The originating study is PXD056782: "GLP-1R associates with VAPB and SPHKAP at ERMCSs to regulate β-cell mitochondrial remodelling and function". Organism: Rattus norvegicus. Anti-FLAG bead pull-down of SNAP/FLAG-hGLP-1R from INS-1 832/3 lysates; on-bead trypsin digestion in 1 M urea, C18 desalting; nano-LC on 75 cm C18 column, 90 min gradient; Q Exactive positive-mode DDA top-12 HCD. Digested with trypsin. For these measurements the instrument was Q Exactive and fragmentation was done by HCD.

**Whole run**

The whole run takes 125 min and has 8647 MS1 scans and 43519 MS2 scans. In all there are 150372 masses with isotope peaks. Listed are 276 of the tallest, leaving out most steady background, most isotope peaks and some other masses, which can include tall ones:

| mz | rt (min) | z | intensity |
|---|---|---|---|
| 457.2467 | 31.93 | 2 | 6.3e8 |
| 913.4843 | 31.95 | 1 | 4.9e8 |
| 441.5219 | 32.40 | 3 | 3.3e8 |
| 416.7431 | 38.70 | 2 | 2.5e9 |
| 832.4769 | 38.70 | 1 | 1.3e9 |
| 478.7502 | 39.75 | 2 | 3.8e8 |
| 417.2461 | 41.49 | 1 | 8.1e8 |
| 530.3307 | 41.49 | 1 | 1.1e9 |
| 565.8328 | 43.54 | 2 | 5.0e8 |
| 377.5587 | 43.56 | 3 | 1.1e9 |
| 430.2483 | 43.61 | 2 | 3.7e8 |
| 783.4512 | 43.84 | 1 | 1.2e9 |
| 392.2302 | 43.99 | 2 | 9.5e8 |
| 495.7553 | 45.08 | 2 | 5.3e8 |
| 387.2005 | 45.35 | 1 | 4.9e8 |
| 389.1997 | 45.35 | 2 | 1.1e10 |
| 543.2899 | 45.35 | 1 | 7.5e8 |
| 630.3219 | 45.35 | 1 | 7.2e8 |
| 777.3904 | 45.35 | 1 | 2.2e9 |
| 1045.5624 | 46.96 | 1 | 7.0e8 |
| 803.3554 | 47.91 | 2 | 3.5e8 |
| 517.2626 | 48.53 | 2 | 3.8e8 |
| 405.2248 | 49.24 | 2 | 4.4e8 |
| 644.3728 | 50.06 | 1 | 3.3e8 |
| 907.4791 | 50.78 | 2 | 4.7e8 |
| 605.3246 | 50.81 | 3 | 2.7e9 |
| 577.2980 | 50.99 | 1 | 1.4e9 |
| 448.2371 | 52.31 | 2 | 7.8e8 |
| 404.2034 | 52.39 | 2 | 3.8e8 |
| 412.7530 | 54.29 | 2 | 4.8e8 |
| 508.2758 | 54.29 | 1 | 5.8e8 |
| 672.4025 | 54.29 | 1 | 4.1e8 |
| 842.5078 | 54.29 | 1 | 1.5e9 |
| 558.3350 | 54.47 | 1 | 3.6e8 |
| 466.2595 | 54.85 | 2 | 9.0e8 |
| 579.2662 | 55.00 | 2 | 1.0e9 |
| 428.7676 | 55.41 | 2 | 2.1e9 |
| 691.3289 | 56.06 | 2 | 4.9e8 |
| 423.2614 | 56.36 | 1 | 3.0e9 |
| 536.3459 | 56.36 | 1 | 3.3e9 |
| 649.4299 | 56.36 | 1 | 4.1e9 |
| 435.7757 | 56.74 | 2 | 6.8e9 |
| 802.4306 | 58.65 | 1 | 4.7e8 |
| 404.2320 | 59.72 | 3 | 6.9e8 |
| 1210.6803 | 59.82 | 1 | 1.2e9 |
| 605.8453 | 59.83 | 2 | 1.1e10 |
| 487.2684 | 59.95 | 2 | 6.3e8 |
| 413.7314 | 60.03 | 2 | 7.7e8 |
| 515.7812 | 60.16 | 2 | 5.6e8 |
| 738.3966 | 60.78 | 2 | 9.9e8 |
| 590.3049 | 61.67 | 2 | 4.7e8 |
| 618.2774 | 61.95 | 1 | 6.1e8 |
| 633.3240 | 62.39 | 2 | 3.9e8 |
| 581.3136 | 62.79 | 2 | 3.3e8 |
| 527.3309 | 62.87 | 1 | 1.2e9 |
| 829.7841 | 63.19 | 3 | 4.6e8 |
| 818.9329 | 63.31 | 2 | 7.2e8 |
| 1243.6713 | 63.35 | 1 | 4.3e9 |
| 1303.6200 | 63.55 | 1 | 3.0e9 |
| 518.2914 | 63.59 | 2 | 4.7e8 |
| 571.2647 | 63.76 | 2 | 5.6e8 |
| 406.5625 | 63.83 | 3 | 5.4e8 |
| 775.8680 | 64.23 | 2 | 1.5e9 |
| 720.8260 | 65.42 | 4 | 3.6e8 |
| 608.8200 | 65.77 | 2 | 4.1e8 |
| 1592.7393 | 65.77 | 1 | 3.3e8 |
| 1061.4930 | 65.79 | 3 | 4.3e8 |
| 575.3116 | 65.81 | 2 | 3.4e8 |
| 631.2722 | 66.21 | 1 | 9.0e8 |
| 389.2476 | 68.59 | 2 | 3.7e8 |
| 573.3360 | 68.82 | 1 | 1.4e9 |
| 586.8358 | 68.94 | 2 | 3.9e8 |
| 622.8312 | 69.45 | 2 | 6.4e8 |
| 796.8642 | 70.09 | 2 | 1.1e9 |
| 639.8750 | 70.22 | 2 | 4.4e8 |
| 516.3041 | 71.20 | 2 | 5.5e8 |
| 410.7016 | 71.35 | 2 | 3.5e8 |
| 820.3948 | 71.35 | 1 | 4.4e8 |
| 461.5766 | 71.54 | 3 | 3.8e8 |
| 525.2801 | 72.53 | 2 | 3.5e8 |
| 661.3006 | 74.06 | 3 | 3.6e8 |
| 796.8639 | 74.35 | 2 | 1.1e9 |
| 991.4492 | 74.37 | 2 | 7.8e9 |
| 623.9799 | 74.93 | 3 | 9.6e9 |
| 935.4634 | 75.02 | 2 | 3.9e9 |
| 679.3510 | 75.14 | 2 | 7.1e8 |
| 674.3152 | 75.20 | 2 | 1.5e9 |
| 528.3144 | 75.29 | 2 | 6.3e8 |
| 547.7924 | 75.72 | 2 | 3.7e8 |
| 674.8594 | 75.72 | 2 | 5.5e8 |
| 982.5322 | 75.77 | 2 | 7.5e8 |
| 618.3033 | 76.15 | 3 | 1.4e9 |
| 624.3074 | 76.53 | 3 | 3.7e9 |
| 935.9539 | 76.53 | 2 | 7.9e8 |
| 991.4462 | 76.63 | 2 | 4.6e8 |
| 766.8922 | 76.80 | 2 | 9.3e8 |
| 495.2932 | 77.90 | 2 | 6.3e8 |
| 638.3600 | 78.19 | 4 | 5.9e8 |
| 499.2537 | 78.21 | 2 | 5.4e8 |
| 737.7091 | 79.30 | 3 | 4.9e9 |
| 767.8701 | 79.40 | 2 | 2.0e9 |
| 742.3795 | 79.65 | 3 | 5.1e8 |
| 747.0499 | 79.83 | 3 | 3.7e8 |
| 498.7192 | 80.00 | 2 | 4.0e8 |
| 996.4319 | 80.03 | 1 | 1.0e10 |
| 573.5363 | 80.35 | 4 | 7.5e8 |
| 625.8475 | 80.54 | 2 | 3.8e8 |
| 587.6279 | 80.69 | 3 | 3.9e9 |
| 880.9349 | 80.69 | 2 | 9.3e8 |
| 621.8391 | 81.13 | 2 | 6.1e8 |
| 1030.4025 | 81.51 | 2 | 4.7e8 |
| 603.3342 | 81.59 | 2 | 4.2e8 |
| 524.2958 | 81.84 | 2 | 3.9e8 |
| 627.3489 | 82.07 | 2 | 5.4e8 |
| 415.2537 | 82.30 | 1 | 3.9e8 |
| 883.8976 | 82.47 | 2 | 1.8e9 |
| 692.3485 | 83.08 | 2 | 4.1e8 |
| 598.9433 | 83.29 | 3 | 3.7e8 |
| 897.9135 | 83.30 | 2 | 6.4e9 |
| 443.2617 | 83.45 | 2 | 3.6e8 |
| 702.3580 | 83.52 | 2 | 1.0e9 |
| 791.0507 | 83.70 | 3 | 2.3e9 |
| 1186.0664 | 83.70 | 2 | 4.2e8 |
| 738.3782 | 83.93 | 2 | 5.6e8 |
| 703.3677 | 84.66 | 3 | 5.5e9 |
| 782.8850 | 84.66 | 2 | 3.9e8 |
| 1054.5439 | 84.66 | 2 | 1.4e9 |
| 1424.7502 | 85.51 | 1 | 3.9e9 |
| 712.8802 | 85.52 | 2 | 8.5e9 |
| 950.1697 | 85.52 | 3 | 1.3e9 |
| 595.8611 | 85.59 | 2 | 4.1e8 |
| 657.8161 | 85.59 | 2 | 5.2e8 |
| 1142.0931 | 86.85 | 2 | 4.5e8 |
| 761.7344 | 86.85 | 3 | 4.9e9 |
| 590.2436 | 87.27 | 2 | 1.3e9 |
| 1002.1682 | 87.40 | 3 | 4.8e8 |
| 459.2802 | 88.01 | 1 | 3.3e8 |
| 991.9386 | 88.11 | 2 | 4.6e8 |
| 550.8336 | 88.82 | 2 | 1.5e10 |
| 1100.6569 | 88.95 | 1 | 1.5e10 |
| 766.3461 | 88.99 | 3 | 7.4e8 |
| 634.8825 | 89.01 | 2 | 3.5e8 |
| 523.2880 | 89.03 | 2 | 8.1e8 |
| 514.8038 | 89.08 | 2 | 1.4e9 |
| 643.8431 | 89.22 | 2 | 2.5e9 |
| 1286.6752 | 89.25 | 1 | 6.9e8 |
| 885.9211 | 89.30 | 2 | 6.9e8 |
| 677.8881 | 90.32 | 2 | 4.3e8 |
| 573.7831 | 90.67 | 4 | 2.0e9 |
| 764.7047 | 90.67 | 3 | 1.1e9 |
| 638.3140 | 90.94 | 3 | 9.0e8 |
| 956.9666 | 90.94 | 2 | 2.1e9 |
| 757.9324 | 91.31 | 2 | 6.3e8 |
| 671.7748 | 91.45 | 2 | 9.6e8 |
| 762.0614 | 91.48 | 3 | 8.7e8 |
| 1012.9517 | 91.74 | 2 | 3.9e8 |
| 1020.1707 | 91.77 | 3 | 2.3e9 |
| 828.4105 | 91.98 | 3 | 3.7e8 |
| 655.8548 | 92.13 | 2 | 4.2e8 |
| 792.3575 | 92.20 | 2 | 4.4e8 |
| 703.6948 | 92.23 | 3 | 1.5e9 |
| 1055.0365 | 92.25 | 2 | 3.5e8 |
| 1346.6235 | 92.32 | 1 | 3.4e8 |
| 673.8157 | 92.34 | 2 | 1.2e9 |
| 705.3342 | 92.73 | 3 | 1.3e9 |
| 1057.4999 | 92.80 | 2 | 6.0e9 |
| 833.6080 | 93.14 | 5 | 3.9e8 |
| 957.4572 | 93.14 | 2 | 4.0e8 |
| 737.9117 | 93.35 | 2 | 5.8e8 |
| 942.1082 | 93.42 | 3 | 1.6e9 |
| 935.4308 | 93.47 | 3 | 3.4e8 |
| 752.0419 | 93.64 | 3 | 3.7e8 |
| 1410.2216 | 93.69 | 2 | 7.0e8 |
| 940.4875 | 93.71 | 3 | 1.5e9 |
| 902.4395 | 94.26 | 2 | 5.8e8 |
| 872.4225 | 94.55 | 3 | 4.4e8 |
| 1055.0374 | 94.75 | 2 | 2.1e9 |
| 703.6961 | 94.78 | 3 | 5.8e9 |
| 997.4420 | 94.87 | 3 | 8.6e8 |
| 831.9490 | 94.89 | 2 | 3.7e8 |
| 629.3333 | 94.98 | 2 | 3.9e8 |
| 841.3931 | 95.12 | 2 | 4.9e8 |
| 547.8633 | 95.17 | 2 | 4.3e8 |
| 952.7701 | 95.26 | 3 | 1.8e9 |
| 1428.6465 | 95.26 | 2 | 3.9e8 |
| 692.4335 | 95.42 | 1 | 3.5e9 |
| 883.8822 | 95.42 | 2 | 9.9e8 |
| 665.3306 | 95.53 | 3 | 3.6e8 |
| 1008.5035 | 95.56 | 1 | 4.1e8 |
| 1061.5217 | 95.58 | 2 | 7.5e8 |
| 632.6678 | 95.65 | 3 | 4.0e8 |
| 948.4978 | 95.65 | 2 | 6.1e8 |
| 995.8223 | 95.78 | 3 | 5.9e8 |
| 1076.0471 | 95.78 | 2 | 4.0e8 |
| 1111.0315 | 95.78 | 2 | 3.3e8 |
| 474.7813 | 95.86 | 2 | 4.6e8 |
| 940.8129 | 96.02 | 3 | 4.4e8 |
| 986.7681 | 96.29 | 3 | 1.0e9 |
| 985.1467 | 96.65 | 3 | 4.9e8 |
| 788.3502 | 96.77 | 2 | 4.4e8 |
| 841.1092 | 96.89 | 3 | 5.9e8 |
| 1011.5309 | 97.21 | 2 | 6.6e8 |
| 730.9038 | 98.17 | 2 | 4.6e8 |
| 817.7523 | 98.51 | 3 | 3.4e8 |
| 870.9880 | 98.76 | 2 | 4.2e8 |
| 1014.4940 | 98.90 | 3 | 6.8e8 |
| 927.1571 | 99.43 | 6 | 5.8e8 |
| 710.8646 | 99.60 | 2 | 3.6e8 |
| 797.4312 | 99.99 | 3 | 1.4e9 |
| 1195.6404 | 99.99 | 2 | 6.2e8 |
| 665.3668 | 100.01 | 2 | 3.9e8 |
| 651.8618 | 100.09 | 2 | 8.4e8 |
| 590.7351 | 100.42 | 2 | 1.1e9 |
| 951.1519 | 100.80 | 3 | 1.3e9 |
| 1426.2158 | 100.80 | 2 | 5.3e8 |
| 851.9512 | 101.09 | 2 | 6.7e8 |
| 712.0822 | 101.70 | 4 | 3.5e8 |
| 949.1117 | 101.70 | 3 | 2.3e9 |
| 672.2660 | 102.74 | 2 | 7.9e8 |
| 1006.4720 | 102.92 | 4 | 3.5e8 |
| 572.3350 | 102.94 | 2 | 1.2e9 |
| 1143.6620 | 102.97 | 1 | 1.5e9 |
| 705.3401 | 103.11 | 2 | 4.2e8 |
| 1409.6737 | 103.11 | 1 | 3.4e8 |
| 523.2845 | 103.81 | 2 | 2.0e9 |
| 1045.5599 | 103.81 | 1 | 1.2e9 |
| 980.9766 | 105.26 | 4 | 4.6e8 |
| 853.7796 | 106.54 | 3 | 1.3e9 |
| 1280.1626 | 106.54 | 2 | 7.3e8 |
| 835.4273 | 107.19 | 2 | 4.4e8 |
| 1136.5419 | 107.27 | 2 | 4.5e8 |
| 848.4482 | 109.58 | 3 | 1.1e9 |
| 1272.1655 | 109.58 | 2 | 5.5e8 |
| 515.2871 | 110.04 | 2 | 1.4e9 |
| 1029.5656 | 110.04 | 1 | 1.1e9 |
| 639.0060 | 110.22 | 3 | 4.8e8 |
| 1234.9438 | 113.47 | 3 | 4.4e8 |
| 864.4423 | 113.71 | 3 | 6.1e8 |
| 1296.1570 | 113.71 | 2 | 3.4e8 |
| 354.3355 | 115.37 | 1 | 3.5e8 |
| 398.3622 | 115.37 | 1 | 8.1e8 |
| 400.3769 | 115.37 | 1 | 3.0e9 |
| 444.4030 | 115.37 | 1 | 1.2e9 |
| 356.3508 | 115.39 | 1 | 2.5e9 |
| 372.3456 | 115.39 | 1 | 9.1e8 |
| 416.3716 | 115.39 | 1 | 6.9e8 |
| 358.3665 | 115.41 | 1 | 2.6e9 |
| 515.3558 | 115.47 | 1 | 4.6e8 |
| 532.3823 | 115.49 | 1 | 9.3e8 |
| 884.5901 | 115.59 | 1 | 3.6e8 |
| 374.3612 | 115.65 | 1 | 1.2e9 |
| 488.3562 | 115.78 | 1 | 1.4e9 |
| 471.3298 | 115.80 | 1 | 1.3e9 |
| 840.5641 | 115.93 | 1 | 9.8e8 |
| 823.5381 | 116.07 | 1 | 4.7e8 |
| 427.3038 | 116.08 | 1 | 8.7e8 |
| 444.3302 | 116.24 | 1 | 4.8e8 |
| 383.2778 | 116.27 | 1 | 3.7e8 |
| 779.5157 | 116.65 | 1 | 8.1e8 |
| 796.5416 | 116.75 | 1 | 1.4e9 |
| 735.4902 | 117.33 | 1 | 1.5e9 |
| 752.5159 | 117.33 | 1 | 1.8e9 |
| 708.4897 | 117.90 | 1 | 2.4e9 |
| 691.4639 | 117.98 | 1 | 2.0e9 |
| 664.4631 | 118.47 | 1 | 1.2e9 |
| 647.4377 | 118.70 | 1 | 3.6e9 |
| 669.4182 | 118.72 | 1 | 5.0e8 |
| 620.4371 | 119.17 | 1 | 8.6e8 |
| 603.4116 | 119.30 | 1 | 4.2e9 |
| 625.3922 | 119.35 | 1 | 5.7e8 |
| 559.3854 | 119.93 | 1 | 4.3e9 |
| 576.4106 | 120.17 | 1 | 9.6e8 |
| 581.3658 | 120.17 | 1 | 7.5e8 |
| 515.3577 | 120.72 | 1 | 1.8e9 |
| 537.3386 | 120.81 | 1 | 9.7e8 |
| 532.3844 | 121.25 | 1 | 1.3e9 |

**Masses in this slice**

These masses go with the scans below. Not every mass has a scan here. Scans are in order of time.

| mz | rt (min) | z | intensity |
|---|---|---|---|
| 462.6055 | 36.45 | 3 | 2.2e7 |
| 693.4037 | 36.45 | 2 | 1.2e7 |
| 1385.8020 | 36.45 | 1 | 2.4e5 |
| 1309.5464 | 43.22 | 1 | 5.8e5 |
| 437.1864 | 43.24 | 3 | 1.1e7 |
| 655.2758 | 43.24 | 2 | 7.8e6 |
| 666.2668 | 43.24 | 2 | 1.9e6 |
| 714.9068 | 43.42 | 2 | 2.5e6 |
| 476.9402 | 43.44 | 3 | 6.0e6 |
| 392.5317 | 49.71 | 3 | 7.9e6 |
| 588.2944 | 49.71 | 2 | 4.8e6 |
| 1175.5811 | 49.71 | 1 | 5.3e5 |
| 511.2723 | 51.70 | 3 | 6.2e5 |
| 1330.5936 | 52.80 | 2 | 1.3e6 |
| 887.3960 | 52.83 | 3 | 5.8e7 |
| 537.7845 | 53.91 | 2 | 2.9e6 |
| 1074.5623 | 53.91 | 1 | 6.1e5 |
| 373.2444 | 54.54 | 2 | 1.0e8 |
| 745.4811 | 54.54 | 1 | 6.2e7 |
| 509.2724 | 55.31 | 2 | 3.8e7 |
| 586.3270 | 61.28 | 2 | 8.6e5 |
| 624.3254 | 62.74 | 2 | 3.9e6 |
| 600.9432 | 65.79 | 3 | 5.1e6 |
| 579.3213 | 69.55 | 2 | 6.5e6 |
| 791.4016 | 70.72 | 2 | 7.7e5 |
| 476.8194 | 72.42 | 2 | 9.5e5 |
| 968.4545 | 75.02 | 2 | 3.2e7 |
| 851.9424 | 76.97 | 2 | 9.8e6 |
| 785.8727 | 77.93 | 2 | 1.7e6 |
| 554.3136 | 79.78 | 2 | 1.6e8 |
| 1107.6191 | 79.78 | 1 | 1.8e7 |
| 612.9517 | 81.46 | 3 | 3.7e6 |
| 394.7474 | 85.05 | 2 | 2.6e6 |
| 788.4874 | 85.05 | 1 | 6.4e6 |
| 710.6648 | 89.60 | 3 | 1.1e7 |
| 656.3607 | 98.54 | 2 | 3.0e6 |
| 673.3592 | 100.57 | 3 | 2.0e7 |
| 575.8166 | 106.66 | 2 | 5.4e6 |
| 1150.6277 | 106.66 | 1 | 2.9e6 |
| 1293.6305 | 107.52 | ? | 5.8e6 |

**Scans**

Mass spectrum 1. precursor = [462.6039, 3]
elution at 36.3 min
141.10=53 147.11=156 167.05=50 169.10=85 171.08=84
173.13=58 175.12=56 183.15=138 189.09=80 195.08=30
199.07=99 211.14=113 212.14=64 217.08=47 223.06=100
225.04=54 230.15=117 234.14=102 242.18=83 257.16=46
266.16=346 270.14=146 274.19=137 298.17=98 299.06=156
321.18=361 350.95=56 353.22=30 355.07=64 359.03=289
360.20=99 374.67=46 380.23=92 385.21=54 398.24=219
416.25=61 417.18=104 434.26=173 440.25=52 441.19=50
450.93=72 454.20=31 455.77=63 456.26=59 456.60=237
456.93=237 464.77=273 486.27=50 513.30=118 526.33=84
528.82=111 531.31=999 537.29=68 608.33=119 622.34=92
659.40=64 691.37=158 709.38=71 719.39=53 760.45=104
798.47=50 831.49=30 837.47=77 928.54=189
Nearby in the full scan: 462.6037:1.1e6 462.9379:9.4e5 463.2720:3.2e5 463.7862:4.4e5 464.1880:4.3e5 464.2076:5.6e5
Assignments: {"internal PA-CO": 141.10, "y1": 147.11, "internal PA": 169.10, "internal PL-CO": 183.15, "a2": 189.09, "b2-H2O": 199.07, "internal PL": 211.14, "internal TK-H2O": 212.14, "b2": 217.08, "internal TK": 230.15, "y2": 234.14, "internal LK": 242.18, "y5-H2O^2": 257.16, "y5^2": 266.16, "internal PAT": 270.14, "internal PLS": 298.17, "y3": 321.18, "internal PLSS": 385.21, "internal KPAT": 398.24, "y8^2": 416.25, "y4": 434.26, "b4-H2O": 440.25, "y9-H2O^2": 455.77, "y9-NH3^2": 456.26, "p-H2O^3": 456.60, "p-H2O^3 M+1": 456.93, "y9^2": 464.77, "y5-H2O": 513.30, "y10^2": 528.82, "y5": 531.31, "b6-H2O": 608.33, "y6": 659.40, "b7-H2O": 709.38, "y7": 760.45, "y8": 831.49, "b8-H2O": 837.47, "y9": 928.54}
Rank 1: ESLKPATKPLSSK
P(correct): 99%

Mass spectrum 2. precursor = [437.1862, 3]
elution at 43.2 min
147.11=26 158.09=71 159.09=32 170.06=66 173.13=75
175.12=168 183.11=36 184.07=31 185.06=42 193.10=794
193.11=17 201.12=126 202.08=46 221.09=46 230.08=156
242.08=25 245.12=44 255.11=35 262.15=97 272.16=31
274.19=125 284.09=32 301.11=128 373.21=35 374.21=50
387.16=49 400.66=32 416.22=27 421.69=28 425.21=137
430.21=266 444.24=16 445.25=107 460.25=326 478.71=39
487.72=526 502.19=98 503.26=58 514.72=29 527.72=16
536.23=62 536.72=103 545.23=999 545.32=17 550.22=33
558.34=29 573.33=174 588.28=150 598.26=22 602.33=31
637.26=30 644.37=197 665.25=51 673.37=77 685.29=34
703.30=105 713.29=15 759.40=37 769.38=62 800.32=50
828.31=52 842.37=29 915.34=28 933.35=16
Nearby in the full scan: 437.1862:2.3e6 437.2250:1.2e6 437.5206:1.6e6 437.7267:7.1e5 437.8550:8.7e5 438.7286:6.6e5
Assignments: {"y1-NH3": 158.09, "y1": 175.12, "a2": 193.10, "b2": 221.09, "y2-NH3": 245.12, "y2": 262.15, "internal DDR": 387.16, "y6-NH3^2": 421.69, "y3": 425.21, "y6^2": 430.21, "y7-H2O^2": 478.71, "y7^2": 487.72, "internal DDRD": 502.19, "y8-H2O^2": 536.23, "y8-NH3^2": 536.72, "y8^2": 545.23, "internal YDDR": 550.22, "y4": 588.28, "internal RDYY": 598.26, "y5-H2O": 685.29, "y5": 703.30, "y6-NH3": 842.37}
Rank 1: GYDDRDYYSR
P(correct): 99%

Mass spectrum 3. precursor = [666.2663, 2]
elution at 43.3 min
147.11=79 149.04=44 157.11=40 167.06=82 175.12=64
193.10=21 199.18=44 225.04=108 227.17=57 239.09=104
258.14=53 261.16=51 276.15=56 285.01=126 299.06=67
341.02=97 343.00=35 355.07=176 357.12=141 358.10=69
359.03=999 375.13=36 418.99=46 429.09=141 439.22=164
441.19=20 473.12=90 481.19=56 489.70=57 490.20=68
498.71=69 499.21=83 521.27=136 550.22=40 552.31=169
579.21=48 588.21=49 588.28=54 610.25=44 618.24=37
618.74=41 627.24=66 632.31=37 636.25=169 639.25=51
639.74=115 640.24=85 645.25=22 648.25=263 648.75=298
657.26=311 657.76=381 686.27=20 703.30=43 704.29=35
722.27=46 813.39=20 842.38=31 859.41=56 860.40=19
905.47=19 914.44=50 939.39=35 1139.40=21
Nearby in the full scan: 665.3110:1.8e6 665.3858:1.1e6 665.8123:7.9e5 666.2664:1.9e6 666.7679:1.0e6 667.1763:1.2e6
Relative to scan 2, this peptide measures about 21.98 Da heavier. Recurring here: scan 2's y1, y4 and y5.
Assignments: {"y1-H2O": 157.11, "y1": 175.12, "a2": 193.10, "b3": 358.10, "b4": 473.12, "b9^2": 579.21, "y4": 588.28, "p-H2O^2": 657.26, "p-NH3^2": 657.76, "y5-NH3": 686.27, "y5": 703.30, "y6-NH3": 842.38, "y6": 859.41, "b9-H2O": 1139.40}
Rank 1: GYDDRDYYSR with a sodium ion in place of a proton (+21.982 Da); the site is not settled
P(correct): 55%
Not ruled out: another sequence or form (45%)

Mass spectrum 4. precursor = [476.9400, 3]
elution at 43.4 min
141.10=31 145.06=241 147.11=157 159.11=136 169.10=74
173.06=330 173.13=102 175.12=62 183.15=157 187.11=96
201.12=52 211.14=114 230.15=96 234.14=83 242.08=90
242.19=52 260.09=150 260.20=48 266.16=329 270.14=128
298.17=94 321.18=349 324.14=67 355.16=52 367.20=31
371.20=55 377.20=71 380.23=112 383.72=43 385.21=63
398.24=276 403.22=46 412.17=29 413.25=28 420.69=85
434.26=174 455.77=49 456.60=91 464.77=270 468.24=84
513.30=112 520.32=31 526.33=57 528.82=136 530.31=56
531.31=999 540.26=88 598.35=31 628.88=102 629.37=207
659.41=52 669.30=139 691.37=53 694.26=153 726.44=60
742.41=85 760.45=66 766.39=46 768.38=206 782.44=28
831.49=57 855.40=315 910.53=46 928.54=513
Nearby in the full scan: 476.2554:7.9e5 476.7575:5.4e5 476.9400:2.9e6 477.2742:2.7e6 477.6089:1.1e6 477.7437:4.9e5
Against scan 1, the neutral mass is about 43.01 Da heavier. The peaks in common include scan 1's y5, y5^2, y6, y7, y8, y9, y9^2 and y10^2. Moved by the same mass: scan 1's b2 to 260.09.
Assignments: {"internal PA-CO": 141.10, "a1": 145.06, "y1": 147.11, "internal PA": 169.10, "b1": 173.06, "internal SL-CO": 173.13, "internal PL-CO": 183.15, "internal SL": 201.12, "internal PL": 211.14, "internal TK": 230.15, "y2": 234.14, "b2-H2O": 242.08, "internal LK": 242.19, "b2": 260.09, "y5^2": 266.16, "internal PAT": 270.14, "internal PLS": 298.17, "y3": 321.18, "b3-H2O": 355.16, "internal PLSS": 385.21, "internal KPAT": 398.24, "y4": 434.26, "y9-H2O^2": 455.77, "y9^2": 464.77, "y5-H2O": 513.30, "y10^2": 528.82, "y5": 531.31, "y12^2": 628.88, "y6": 659.41, "y7": 760.45, "y8": 831.49, "y9-H2O": 910.53, "y9": 928.54}
Rank 1: (carb)-ESLKPATKPLSSK
P(correct): 90%

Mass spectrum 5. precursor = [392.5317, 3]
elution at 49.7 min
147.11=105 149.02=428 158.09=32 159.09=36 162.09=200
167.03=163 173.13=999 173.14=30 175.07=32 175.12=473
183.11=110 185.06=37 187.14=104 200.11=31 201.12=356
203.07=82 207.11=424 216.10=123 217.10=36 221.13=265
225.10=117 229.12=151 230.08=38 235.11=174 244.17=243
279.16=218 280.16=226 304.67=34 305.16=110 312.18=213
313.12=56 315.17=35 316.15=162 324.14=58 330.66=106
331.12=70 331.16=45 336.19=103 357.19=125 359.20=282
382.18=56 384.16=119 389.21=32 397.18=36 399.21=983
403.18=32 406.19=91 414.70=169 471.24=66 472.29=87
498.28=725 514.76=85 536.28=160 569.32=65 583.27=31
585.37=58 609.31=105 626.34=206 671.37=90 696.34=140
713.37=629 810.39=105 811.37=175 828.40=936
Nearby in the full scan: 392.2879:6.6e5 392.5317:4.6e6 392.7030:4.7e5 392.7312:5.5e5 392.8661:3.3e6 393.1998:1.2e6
Assignments: {"y1-NH3": 158.09, "internal SL-CO": 173.13, "internal DS-CO": 175.07, "y1": 175.12, "internal SL-H2O": 183.11, "internal DS-H2O": 185.06, "y3^2": 200.11, "internal SL": 201.12, "internal DS": 203.07, "a2": 207.11, "internal SQ": 216.10, "b2-H2O": 217.10, "internal SH": 225.10, "internal LD": 229.12, "b2": 235.11, "y5-H2O^2": 304.67, "y5-NH3^2": 305.16, "y2": 312.18, "internal DSQ-H2O": 313.12, "internal SQV": 315.17, "internal SLD": 316.15, "internal DSQ": 331.12, "y6^2": 357.19, "y3-NH3": 382.18, "y3": 399.21, "internal SLDS": 403.18, "y7-NH3^2": 406.19, "y7^2": 414.70, "y8^2": 471.24, "y4": 498.28, "y9^2": 514.76, "y5-NH3": 609.31, "y5": 626.34, "y6-NH3": 696.34, "y6": 713.37, "y7-H2O": 810.39, "y7-NH3": 811.37, "y7": 828.40}
Rank 1: FSLDSQVSHR
P(correct): 99%

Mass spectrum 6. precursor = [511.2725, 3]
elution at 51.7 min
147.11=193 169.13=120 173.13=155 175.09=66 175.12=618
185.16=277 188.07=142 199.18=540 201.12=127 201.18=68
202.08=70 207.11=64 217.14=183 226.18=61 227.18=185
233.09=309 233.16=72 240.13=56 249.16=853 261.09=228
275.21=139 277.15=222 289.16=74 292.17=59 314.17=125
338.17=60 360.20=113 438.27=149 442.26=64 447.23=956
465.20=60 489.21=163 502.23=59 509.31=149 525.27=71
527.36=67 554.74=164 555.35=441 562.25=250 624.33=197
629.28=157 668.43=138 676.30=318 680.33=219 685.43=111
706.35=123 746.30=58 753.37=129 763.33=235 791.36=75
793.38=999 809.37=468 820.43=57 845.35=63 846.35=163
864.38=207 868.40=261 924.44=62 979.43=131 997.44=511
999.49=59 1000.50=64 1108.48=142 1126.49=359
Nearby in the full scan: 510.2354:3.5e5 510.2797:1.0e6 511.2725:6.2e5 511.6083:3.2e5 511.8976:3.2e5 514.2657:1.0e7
Assignments: {"y1": 175.12, "y2": 289.16, "internal LEA": 314.17, "y3": 360.20, "b4": 442.26, "y4": 447.23, "a5": 527.36, "b5": 555.35, "y5": 562.25, "b6": 668.43, "y6": 676.30, "y7-NH3": 746.30, "y7": 763.33, "y8-H2O": 846.35, "y8": 864.38}
Rank 1: KLEALITSNDSANR
P(correct): 99%
Likely also present: YLMEEDEDAYKK [z=3] - y1 147.11, y2 275.21, b2 277.15, y3 438.27, y4 509.31, y6 753.37, y7 868.40, y8 997.44, y9 1126.49

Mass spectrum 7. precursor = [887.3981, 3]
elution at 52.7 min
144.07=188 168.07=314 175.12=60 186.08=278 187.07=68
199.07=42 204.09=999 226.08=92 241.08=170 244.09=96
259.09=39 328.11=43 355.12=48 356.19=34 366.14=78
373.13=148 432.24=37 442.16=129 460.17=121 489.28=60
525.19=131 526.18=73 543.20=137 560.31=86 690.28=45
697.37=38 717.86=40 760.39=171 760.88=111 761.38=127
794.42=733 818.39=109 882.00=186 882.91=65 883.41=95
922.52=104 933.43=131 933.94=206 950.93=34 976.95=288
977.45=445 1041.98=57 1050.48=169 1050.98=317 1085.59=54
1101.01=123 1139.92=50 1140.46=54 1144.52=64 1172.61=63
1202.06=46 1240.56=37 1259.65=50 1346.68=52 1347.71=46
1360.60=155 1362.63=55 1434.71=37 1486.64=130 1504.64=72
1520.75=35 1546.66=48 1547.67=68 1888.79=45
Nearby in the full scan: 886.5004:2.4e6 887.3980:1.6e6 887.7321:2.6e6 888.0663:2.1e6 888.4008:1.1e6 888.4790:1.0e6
Assignments: {"y1": 175.12, "b2-H2O": 241.08, "b2": 259.09, "b3-H2O": 355.12, "b3": 373.13, "b4-H2O": 442.16, "b4": 460.17, "y4": 489.28, "b5-H2O": 543.20, "y5": 560.31, "b6-H2O": 690.28, "y6": 697.37, "y14^2": 760.88, "y14^2 M+1": 761.38, "y7": 794.42, "y15^2": 818.39, "y16^2": 882.91, "y16^2 M+1": 883.41, "y8": 922.52, "y17^2": 933.43, "y17^2 M+1": 933.94, "y18^2": 976.95, "y18^2 M+1": 977.45, "y19-NH3^2": 1041.98, "y19^2": 1050.48, "y19^2 M+1": 1050.98, "y9": 1085.59, "y20^2": 1101.01, "y21^2": 1144.52, "y10": 1172.61, "y11": 1259.65, "y12": 1346.68, "y14": 1520.75}
Rank 1: (ac)-SENSTFSTEDSSSSSYKPHASNLR
P(correct): 99%

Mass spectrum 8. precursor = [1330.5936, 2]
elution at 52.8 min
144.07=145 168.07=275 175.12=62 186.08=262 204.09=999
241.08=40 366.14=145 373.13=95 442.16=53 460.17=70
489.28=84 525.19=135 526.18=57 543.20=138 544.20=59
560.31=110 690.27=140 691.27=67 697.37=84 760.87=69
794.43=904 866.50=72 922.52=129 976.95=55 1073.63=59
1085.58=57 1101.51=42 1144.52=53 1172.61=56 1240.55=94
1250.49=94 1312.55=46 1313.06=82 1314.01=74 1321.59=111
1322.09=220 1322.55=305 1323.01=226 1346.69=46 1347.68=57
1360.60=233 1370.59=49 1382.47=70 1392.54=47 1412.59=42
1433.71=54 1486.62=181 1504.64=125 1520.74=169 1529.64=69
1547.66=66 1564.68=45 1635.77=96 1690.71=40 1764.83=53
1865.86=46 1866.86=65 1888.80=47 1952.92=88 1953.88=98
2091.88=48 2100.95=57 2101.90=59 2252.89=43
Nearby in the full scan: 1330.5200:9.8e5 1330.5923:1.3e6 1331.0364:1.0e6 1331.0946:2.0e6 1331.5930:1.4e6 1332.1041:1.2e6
Same neutral mass as scan 7, at another charge and at about the same time. Shared peaks include that scan's y8, y9, y10, y12, y14, y14^2, y18^2 and y21^2.
Assignments: {"y1": 175.12, "b2-H2O": 241.08, "b3": 373.13, "b4-H2O": 442.16, "b4": 460.17, "y4": 489.28, "b5-H2O": 543.20, "y5": 560.31, "b6-H2O": 690.27, "b6-NH3": 691.27, "y6": 697.37, "y14^2": 760.87, "y7": 794.43, "y8": 922.52, "y18^2": 976.95, "y9": 1085.58, "y21^2": 1144.52, "y10": 1172.61, "p-H2O^2": 1321.59, "p-NH3^2": 1322.09, "y12": 1346.69, "y13": 1433.71, "y14": 1520.74, "y15": 1635.77, "y16": 1764.83, "y17": 1865.86, "y17 M+1": 1866.86}
Rank 1: (ac)-SENSTFSTEDSSSSSYKPHASNLR
P(correct): 99%

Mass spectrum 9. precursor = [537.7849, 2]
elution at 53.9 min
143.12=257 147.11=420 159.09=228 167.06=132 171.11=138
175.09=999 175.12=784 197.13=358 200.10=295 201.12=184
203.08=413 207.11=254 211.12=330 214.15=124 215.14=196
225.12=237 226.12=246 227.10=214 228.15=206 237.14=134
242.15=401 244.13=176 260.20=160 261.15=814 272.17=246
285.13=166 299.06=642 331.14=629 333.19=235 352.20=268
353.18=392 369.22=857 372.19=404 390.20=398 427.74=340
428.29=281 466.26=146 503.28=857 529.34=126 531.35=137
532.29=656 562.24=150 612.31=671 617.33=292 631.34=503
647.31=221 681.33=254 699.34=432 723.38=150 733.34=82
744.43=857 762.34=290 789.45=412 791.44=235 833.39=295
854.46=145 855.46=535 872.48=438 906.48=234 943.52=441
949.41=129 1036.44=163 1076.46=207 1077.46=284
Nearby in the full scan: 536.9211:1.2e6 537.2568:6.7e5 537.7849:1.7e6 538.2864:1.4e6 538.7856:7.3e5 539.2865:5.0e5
Assignments: {"y1": 147.11, "a2": 175.09, "b2": 203.08, "y2-NH3": 244.13, "y2": 261.15, "b3": 331.14, "y3-H2O": 372.19, "y3": 390.20, "y7-H2O^2": 427.74, "y4": 503.28, "y5": 631.34, "y6": 744.43, "y7-NH3": 855.46, "y7": 872.48, "y8": 943.52}
Rank 1: MAQLQLENK
P(correct): 99%
Likely also present: ARPATDSFDDYPPR [z=3] - y1 175.12, b2 228.15, y2 272.17, y3 369.22, y4 532.29, b6 612.31, y5 647.31, b7 699.34, y6 762.34, b10 1076.46

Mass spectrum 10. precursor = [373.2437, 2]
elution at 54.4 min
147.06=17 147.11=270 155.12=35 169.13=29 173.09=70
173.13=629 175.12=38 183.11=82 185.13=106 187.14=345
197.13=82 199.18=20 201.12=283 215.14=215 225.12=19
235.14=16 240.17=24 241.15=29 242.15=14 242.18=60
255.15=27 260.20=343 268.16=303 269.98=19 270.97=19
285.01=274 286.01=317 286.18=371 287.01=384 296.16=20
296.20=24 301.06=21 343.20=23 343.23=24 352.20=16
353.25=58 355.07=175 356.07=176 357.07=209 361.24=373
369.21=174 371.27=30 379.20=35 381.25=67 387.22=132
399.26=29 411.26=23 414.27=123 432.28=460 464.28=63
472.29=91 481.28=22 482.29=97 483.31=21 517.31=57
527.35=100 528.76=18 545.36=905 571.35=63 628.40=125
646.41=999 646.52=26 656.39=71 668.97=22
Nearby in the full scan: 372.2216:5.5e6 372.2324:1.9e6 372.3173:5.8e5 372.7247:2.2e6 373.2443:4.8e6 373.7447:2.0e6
Assignments: {"y1": 147.11, "internal AT": 173.09, "a2": 173.13, "b2-H2O": 183.11, "internal LA": 185.13, "internal TL-CO": 187.14, "internal TL-H2O": 197.13, "b2": 201.12, "internal TL": 215.14, "y2-H2O": 242.18, "y2": 260.20, "internal TLA-H2O": 268.16, "internal TLA": 286.18, "b3-H2O": 296.20, "y3-H2O": 343.23, "y3": 361.24, "internal TLAT": 387.22, "internal LATL": 399.26, "y4-H2O": 414.27, "y4": 432.28, "y5-H2O": 527.35, "y5": 545.36, "y6-H2O": 628.40, "y6": 646.41}
Rank 1: VTLATLK
P(correct): 99%

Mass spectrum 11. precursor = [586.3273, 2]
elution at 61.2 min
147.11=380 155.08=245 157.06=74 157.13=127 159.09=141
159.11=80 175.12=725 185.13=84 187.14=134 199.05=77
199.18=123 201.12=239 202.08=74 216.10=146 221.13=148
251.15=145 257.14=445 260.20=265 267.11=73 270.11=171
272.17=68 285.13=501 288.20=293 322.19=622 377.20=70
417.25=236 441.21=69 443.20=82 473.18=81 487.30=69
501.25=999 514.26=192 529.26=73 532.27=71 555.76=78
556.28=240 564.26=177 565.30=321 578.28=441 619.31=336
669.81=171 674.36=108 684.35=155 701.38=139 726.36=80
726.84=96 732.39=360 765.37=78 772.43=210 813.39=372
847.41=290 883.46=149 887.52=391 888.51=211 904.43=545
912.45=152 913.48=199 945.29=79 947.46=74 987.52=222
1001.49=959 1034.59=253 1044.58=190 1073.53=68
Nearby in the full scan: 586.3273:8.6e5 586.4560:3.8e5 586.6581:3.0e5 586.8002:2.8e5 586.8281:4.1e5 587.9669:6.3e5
Assignments: {"y1": 147.11, "a2": 257.14, "y2": 260.20, "b2": 285.13, "b4": 443.20, "b5": 556.28, "b6": 684.35, "b7": 813.39, "y8": 887.52, "b8": 912.45, "y9": 1034.59}
Rank 1: HFSALQEVIK
P(correct): 99%

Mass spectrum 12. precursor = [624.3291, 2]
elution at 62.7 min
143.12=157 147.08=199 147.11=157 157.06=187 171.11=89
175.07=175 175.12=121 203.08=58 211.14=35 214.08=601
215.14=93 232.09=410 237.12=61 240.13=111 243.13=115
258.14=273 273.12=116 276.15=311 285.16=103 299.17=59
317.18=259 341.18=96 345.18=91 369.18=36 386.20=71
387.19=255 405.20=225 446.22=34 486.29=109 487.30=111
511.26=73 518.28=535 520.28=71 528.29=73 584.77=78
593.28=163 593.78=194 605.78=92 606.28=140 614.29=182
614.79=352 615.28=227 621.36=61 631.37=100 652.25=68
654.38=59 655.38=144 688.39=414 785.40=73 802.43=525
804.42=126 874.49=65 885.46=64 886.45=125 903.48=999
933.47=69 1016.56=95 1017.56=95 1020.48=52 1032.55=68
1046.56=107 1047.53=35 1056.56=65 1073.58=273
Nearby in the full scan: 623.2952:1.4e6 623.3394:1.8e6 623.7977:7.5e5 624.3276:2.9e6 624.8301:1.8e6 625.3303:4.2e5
Assignments: {"internal GL-CO": 143.12, "a2": 147.08, "y1": 147.11, "b2-H2O": 157.06, "internal GL": 171.11, "b2": 175.07, "b3-H2O": 214.08, "internal LT": 215.14, "b3": 232.09, "internal LE": 243.13, "y2-H2O": 258.14, "internal TNG": 273.12, "y2": 276.15, "internal NGI": 285.16, "a4": 317.18, "b4": 345.18, "internal GLTN": 386.20, "y3-H2O": 387.19, "y3": 405.20, "b5": 446.22, "y4": 518.28, "y10-H2O^2": 528.29, "y5": 631.37, "y6": 688.39, "y7-NH3": 785.40, "y7": 802.43, "y8-H2O": 885.46, "y8-NH3": 886.45, "y8": 903.48, "y9": 1016.56, "y9 M+1": 1017.56, "y10-NH3": 1056.56, "y10": 1073.58}
Rank 1: SSGLTNGILEEK
P(correct): 99%

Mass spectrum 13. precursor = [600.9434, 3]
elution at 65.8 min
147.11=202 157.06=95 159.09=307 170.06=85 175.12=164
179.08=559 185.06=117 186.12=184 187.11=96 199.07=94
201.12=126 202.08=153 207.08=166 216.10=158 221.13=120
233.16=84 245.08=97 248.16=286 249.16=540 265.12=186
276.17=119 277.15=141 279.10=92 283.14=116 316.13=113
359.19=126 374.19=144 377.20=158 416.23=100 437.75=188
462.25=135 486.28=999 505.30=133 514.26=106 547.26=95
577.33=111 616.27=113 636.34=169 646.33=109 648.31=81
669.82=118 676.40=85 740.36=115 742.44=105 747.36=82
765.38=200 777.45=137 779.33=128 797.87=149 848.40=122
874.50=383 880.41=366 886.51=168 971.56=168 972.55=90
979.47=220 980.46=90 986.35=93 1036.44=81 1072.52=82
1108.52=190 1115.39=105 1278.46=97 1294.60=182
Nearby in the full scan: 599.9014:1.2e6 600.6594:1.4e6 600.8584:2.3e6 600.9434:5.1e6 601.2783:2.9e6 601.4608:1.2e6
Assignments: {"y1": 147.11, "immonium W": 159.09, "a1": 179.08, "b1": 207.08, "y2": 248.16, "y3-H2O": 359.19, "y6-H2O^2": 374.19, "y3": 377.20, "y4": 505.30, "y5": 636.34, "y12^2": 740.36, "y6-H2O": 747.36, "y6": 765.38, "y13^2": 797.87, "y7": 880.41, "y8": 979.47, "b8": 1036.44, "y9": 1108.52, "y10": 1294.60}
Rank 1: (carb)-YDGKWEVDEMKETK
P(correct): 90%

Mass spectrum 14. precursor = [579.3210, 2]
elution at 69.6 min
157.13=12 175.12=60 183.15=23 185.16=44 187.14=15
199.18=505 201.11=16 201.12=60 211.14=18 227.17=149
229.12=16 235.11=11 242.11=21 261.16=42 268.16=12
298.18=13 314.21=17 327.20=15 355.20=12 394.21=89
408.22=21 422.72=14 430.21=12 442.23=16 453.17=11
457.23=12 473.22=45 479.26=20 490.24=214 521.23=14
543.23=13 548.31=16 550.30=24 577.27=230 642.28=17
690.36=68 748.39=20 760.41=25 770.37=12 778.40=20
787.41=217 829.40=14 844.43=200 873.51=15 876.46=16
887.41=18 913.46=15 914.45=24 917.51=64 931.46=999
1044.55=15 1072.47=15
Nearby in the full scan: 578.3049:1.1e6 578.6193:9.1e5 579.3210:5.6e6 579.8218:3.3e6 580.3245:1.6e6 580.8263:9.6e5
Assignments: {"y1": 175.12, "internal PL-CO": 183.15, "a2": 199.18, "internal IS": 201.12, "internal PL": 211.14, "b2": 227.17, "internal SGP": 242.11, "internal GPL": 268.16, "internal PLS": 298.18, "b3": 314.21, "internal ISGP": 355.20, "y7^2": 394.21, "y8^2": 422.72, "y9-H2O^2": 457.23, "y4-NH3": 473.22, "y4": 490.24, "y5": 577.27, "y6": 690.36, "y7": 787.41, "y8": 844.43, "y9": 931.46, "y10": 1044.55}
Rank 1: LISGPLSPMSR
P(correct): 99%

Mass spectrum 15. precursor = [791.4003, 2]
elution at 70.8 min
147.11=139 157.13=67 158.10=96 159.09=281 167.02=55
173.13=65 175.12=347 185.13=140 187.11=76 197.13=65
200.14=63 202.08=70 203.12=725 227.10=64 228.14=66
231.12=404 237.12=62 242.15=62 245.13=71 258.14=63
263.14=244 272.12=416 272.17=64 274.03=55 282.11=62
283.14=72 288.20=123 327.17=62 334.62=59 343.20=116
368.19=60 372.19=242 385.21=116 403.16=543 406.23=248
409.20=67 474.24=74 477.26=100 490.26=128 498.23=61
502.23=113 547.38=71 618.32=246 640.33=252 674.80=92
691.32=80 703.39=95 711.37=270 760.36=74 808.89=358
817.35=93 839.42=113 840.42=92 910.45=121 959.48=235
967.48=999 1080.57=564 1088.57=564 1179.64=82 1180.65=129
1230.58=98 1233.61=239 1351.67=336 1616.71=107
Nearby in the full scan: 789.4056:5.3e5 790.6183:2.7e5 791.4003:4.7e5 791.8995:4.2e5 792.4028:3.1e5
Assignments: {"y1": 147.11, "y2-H2O": 200.14, "a2": 203.12, "b2": 231.12, "internal IGA": 242.15, "internal VGD": 272.12, "internal GDVI": 385.21, "b4": 403.16, "y4": 406.23, "y5": 477.26, "b5": 502.23, "y6": 640.33, "y7": 711.37, "y8": 839.42, "y9": 910.45, "y10": 967.48, "y11": 1080.57, "y12": 1179.64, "y14": 1351.67}
Rank 1: MVGDVIGAQAYASTAK
P(correct): 99%

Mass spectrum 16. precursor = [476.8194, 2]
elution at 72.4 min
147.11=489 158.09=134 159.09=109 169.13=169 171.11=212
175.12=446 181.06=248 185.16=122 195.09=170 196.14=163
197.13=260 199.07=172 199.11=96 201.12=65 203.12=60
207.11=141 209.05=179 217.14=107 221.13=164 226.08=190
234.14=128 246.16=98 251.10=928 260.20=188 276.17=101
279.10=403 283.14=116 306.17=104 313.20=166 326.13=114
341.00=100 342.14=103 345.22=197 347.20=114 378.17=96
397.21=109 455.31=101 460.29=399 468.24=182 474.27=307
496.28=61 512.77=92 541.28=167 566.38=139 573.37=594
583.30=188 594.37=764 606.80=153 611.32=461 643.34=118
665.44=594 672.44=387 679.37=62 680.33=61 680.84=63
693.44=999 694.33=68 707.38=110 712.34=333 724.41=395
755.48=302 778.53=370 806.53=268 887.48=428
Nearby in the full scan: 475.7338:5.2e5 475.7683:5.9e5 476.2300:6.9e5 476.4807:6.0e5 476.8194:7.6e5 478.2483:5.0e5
Assignments: {"y1": 147.11, "y2": 260.20, "b2": 313.20, "a5": 566.38, "b5": 594.37, "a6": 665.44, "b6": 693.44, "a7": 778.53, "b7": 806.53}
Rank 1: (carb)-LRPIAVIK
P(correct): 45%
Not ruled out: another sequence or form (55%)

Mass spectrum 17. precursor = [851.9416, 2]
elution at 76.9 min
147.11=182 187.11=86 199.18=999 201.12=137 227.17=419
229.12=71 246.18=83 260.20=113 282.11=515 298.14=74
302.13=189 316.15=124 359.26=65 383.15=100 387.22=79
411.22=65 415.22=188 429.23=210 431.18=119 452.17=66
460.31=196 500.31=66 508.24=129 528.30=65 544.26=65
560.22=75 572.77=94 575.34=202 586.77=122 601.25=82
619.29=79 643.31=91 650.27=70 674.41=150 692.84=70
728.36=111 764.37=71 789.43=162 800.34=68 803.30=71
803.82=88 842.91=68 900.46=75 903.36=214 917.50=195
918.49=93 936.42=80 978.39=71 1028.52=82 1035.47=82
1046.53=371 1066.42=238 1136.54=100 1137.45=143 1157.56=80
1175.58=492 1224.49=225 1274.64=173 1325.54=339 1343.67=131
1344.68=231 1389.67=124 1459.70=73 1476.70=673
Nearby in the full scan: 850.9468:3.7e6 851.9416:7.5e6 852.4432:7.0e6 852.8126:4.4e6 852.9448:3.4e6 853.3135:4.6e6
Assignments: {"y1": 147.11, "a2": 199.18, "internal IS": 201.12, "b2": 227.17, "internal VE": 229.12, "y2": 260.20, "internal ISD-H2O": 298.14, "internal SDV": 302.13, "internal ISD": 316.15, "y3": 359.26, "b4-H2O": 411.22, "internal ISDV": 415.22, "b4": 429.23, "internal SDVE": 431.18, "y4": 460.31, "a5": 500.31, "b5": 528.30, "y5": 575.34, "y6": 674.41, "y7": 789.43, "y8-NH3": 900.46, "y9-H2O": 1028.52, "y9": 1046.53, "y10-H2O": 1157.56, "y10": 1175.58, "y11": 1274.64, "y12": 1389.67, "y13": 1476.70}
Rank 1: IISDVEEQDVDTVIK
P(correct): 99%

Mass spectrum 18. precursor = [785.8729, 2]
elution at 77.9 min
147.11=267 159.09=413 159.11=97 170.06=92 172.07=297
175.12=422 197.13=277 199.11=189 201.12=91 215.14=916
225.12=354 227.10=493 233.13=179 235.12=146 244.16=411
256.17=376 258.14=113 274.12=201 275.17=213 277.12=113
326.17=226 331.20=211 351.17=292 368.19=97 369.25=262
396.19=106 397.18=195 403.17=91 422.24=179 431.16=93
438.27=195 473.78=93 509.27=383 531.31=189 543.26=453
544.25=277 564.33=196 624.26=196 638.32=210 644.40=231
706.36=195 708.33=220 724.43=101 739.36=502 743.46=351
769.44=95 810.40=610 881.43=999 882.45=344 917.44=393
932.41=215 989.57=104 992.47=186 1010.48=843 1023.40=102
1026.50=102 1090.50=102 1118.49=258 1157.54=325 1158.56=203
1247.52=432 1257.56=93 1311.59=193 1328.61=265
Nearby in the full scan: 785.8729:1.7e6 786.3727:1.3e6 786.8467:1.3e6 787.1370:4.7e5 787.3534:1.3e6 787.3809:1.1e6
Assignments: {"y1": 147.11, "internal GN": 172.07, "a2": 215.14, "b2-H2O": 225.12, "y2-NH3": 258.14, "y2": 275.17, "internal FE": 277.12, "b4-H2O": 396.19, "y3": 422.24, "y4": 509.27, "b5-H2O": 543.26, "y5": 638.32, "y6": 739.36, "y7": 810.40, "y8": 881.43, "y9-H2O": 992.47, "y9": 1010.48, "y10": 1157.54, "y12-NH3": 1311.59, "y12": 1328.61}
Rank 1: ELGNFEAATESFQK
P(correct): 99%

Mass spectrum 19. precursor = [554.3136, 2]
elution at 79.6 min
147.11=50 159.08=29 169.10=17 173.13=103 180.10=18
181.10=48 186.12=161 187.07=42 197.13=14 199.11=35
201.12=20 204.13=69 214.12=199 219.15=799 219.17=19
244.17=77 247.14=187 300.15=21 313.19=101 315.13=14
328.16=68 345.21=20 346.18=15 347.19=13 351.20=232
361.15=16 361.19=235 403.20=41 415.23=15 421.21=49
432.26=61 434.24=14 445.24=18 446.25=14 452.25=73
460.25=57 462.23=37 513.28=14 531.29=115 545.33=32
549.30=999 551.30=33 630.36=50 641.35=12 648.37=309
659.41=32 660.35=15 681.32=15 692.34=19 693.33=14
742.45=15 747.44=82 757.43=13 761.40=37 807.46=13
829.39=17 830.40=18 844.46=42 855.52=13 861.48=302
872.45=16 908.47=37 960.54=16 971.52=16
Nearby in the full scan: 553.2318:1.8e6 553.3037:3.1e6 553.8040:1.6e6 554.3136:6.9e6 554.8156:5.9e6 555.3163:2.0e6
Assignments: {"y1": 147.11, "internal PT-H2O": 181.10, "y2-H2O": 186.12, "internal VP": 197.13, "internal PT": 199.11, "y2": 204.13, "internal VN": 214.12, "a2": 219.15, "b2": 247.14, "internal VNV": 313.19, "internal PTF-H2O": 328.16, "internal PTF": 346.18, "y3": 351.20, "b3": 361.19, "internal PTFG": 403.20, "a4": 432.26, "y4-H2O": 434.24, "internal VPTF": 445.24, "y4": 452.25, "b4": 460.25, "y5-H2O": 531.29, "y5": 549.30, "y6-H2O": 630.36, "y6": 648.37, "y7": 747.44, "b7": 757.43, "y8-NH3": 844.46, "y8": 861.48, "y9": 960.54}
Rank 1: FVNVVPTFGK
P(correct): 99%

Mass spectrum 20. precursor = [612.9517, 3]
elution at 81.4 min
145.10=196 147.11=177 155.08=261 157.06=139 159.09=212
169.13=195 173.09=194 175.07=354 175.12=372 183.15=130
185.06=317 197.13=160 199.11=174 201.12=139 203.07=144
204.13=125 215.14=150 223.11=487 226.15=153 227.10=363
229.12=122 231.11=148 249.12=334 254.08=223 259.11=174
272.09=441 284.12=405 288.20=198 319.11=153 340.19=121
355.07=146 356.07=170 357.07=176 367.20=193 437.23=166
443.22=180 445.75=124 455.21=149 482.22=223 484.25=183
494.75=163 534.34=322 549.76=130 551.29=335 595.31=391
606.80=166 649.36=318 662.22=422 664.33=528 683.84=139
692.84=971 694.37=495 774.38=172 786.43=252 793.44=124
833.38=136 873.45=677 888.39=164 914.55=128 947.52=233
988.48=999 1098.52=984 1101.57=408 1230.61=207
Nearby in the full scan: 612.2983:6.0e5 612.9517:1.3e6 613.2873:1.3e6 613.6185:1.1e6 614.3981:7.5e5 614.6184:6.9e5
Assignments: {"internal GP": 155.08, "a2": 175.07, "y1": 175.12, "b2-H2O": 185.06, "internal PE-CO": 199.11, "internal ID-CO": 201.12, "b2": 203.07, "internal PE": 227.10, "internal ID": 229.12, "b3-H2O": 272.09, "internal GPE": 284.12, "y2": 288.20, "internal PEI": 340.19, "y7^2": 437.23, "internal PEID": 455.21, "y8^2": 494.75, "y4": 534.34, "y9^2": 551.29, "y10-H2O^2": 606.80, "y5": 649.36, "y11^2": 664.33, "y12-H2O^2": 683.84, "y12^2": 692.84, "y13^2": 774.38, "y6": 786.43, "y7": 873.45, "y8": 988.48, "y9": 1101.57, "y10": 1230.61}
Rank 1: DSSYGPEIDSHDFVLR
P(correct): 99%

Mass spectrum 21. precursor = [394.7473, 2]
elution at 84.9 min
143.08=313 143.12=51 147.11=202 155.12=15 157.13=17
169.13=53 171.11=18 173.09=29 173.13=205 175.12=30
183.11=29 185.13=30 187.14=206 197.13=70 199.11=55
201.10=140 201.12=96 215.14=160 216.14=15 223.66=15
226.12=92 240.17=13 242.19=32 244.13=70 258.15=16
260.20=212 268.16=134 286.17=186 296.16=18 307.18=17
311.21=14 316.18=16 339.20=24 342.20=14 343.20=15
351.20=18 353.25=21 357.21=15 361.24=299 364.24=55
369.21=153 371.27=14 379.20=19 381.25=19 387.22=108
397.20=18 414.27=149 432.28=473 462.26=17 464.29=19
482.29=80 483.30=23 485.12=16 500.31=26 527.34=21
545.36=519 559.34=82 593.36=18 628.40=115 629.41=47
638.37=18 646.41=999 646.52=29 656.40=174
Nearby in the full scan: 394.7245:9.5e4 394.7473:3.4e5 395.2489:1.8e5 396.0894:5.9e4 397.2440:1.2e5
Against scan 10, the neutral mass is about 43.01 Da heavier. Recurring here: that scan's y1, y2, y3, y4, y5 and y6. Moved by the same mass: that scan's b2 to 244.13.
Assignments: {"b1": 143.08, "y1": 147.11, "internal LA-CO": 157.13, "internal AT": 173.09, "internal LA": 185.13, "internal TL-CO": 187.14, "internal TL-H2O": 197.13, "internal TL": 215.14, "a2": 216.14, "b2-H2O": 226.12, "y2-H2O": 242.19, "b2": 244.13, "y2": 260.20, "internal TLA-H2O": 268.16, "internal TLA": 286.17, "b3-H2O": 339.20, "b3": 357.21, "y3": 361.24, "internal TLAT": 387.22, "y4-H2O": 414.27, "y4": 432.28, "y5": 545.36, "y6-H2O": 628.40, "y6": 646.41}
Rank 1: (carb)-VTLATLK
P(correct): 85%
Not ruled out: another sequence or form (15%)

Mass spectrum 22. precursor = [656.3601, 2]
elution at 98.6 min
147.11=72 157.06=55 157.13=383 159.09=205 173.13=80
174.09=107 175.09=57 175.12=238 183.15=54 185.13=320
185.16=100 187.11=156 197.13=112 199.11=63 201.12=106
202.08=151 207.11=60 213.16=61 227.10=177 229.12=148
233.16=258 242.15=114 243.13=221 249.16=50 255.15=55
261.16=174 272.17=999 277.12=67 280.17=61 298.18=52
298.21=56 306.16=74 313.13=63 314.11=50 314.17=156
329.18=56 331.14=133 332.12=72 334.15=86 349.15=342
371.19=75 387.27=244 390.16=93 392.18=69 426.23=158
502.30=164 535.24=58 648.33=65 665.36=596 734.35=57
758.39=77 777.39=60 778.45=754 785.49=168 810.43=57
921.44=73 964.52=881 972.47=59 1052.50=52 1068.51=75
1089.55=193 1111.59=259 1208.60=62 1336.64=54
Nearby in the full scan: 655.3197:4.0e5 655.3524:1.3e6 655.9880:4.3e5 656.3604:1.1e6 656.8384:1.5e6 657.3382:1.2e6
Assignments: {"y1": 175.12, "b2": 242.15, "b3": 329.18, "b7-NH3^2": 371.19, "b7": 758.39}
Rank 1: LQSLCRGHLQR selected as M+1
P(correct): 30%
Not ruled out: AIGSLSRFSAFR (10%); another sequence or form (60%)

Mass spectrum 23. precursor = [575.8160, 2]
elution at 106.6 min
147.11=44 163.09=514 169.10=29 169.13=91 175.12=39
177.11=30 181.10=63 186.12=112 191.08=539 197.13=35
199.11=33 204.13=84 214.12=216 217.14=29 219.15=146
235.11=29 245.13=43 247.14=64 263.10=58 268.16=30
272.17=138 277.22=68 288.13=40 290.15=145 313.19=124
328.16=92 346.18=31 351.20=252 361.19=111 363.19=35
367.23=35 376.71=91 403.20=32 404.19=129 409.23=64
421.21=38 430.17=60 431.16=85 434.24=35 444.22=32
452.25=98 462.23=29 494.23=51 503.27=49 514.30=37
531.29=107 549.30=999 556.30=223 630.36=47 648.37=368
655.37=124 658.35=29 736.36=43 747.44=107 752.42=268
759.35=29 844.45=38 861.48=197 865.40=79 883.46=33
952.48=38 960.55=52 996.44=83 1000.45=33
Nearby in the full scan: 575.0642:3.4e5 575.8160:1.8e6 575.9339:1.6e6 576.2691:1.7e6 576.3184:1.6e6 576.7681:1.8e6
Against scan 19, the neutral mass is about 43.00 Da heavier. The peaks in common include scan 19's y2, y3, y4, y5, y6, y7, y8 and y9. Shifted by that mass: scan 19's b2 to 290.15, b3 to 404.19, b4 to 503.27.
Assignments: {"y1": 147.11, "a1": 163.09, "internal VP-CO": 169.13, "internal PT-H2O": 181.10, "y2-H2O": 186.12, "b1": 191.08, "internal VP": 197.13, "internal PT": 199.11, "y2": 204.13, "internal VN": 214.12, "b2": 290.15, "internal VNV": 313.19, "internal PTF-H2O": 328.16, "internal PTF": 346.18, "y3": 351.20, "internal PTFG": 403.20, "b3": 404.19, "y4-H2O": 434.24, "y4": 452.25, "b4": 503.27, "y5-H2O": 531.29, "y5": 549.30, "y6-H2O": 630.36, "y6": 648.37, "y7": 747.44, "y8-NH3": 844.45, "y8": 861.48, "y9": 960.55}
Rank 1: (carb)-FVNVVPTFGK
P(correct): 90%

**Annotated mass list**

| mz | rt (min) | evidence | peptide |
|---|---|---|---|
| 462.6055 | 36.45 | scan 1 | ESLKPATKPLSSK |
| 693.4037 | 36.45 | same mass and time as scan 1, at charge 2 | ESLKPATKPLSSK |
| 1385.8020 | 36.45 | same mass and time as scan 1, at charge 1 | ESLKPATKPLSSK |
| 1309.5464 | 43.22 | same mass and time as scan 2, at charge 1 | GYDDRDYYSR |
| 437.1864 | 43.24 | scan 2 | GYDDRDYYSR |
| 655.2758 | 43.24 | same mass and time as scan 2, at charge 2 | GYDDRDYYSR |
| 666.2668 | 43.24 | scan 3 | GYDDRDYYSR with a sodium ion in place of a proton (+21.982 Da); the site is not settled (uncertain) |
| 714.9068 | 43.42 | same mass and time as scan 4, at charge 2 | (carb)-ESLKPATKPLSSK |
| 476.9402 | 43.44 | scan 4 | (carb)-ESLKPATKPLSSK |
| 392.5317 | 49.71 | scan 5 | FSLDSQVSHR |
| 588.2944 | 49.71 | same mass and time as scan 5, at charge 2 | FSLDSQVSHR |
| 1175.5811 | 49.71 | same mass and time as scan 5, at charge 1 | FSLDSQVSHR |
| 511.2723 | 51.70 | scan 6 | KLEALITSNDSANR |
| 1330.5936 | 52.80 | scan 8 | (ac)-SENSTFSTEDSSSSSYKPHASNLR |
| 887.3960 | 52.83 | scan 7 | (ac)-SENSTFSTEDSSSSSYKPHASNLR |
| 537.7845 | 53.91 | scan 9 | MAQLQLENK |
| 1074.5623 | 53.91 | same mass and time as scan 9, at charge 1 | MAQLQLENK |
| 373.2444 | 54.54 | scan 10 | VTLATLK |
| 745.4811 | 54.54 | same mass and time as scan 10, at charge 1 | VTLATLK |
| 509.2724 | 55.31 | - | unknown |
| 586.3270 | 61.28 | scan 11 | HFSALQEVIK |
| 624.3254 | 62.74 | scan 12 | SSGLTNGILEEK |
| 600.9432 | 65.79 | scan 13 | (carb)-YDGKWEVDEMKETK |
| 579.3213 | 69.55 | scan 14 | LISGPLSPMSR |
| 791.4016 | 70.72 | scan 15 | MVGDVIGAQAYASTAK |
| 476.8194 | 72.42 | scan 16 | (carb)-LRPIAVIK (only a guess) |
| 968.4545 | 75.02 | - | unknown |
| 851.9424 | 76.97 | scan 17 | IISDVEEQDVDTVIK |
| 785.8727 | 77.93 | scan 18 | ELGNFEAATESFQK |
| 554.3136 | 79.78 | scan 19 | FVNVVPTFGK |
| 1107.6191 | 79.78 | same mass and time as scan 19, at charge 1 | FVNVVPTFGK |
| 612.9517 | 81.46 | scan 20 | DSSYGPEIDSHDFVLR |
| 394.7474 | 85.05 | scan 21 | (carb)-VTLATLK |
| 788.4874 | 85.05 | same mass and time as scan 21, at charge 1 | (carb)-VTLATLK |
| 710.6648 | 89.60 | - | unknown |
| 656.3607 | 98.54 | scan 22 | LQSLCRGHLQR selected as M+1 (only a guess) |
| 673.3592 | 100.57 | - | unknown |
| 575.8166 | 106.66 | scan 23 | (carb)-FVNVVPTFGK |
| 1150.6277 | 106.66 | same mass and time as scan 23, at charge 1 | (carb)-FVNVVPTFGK |
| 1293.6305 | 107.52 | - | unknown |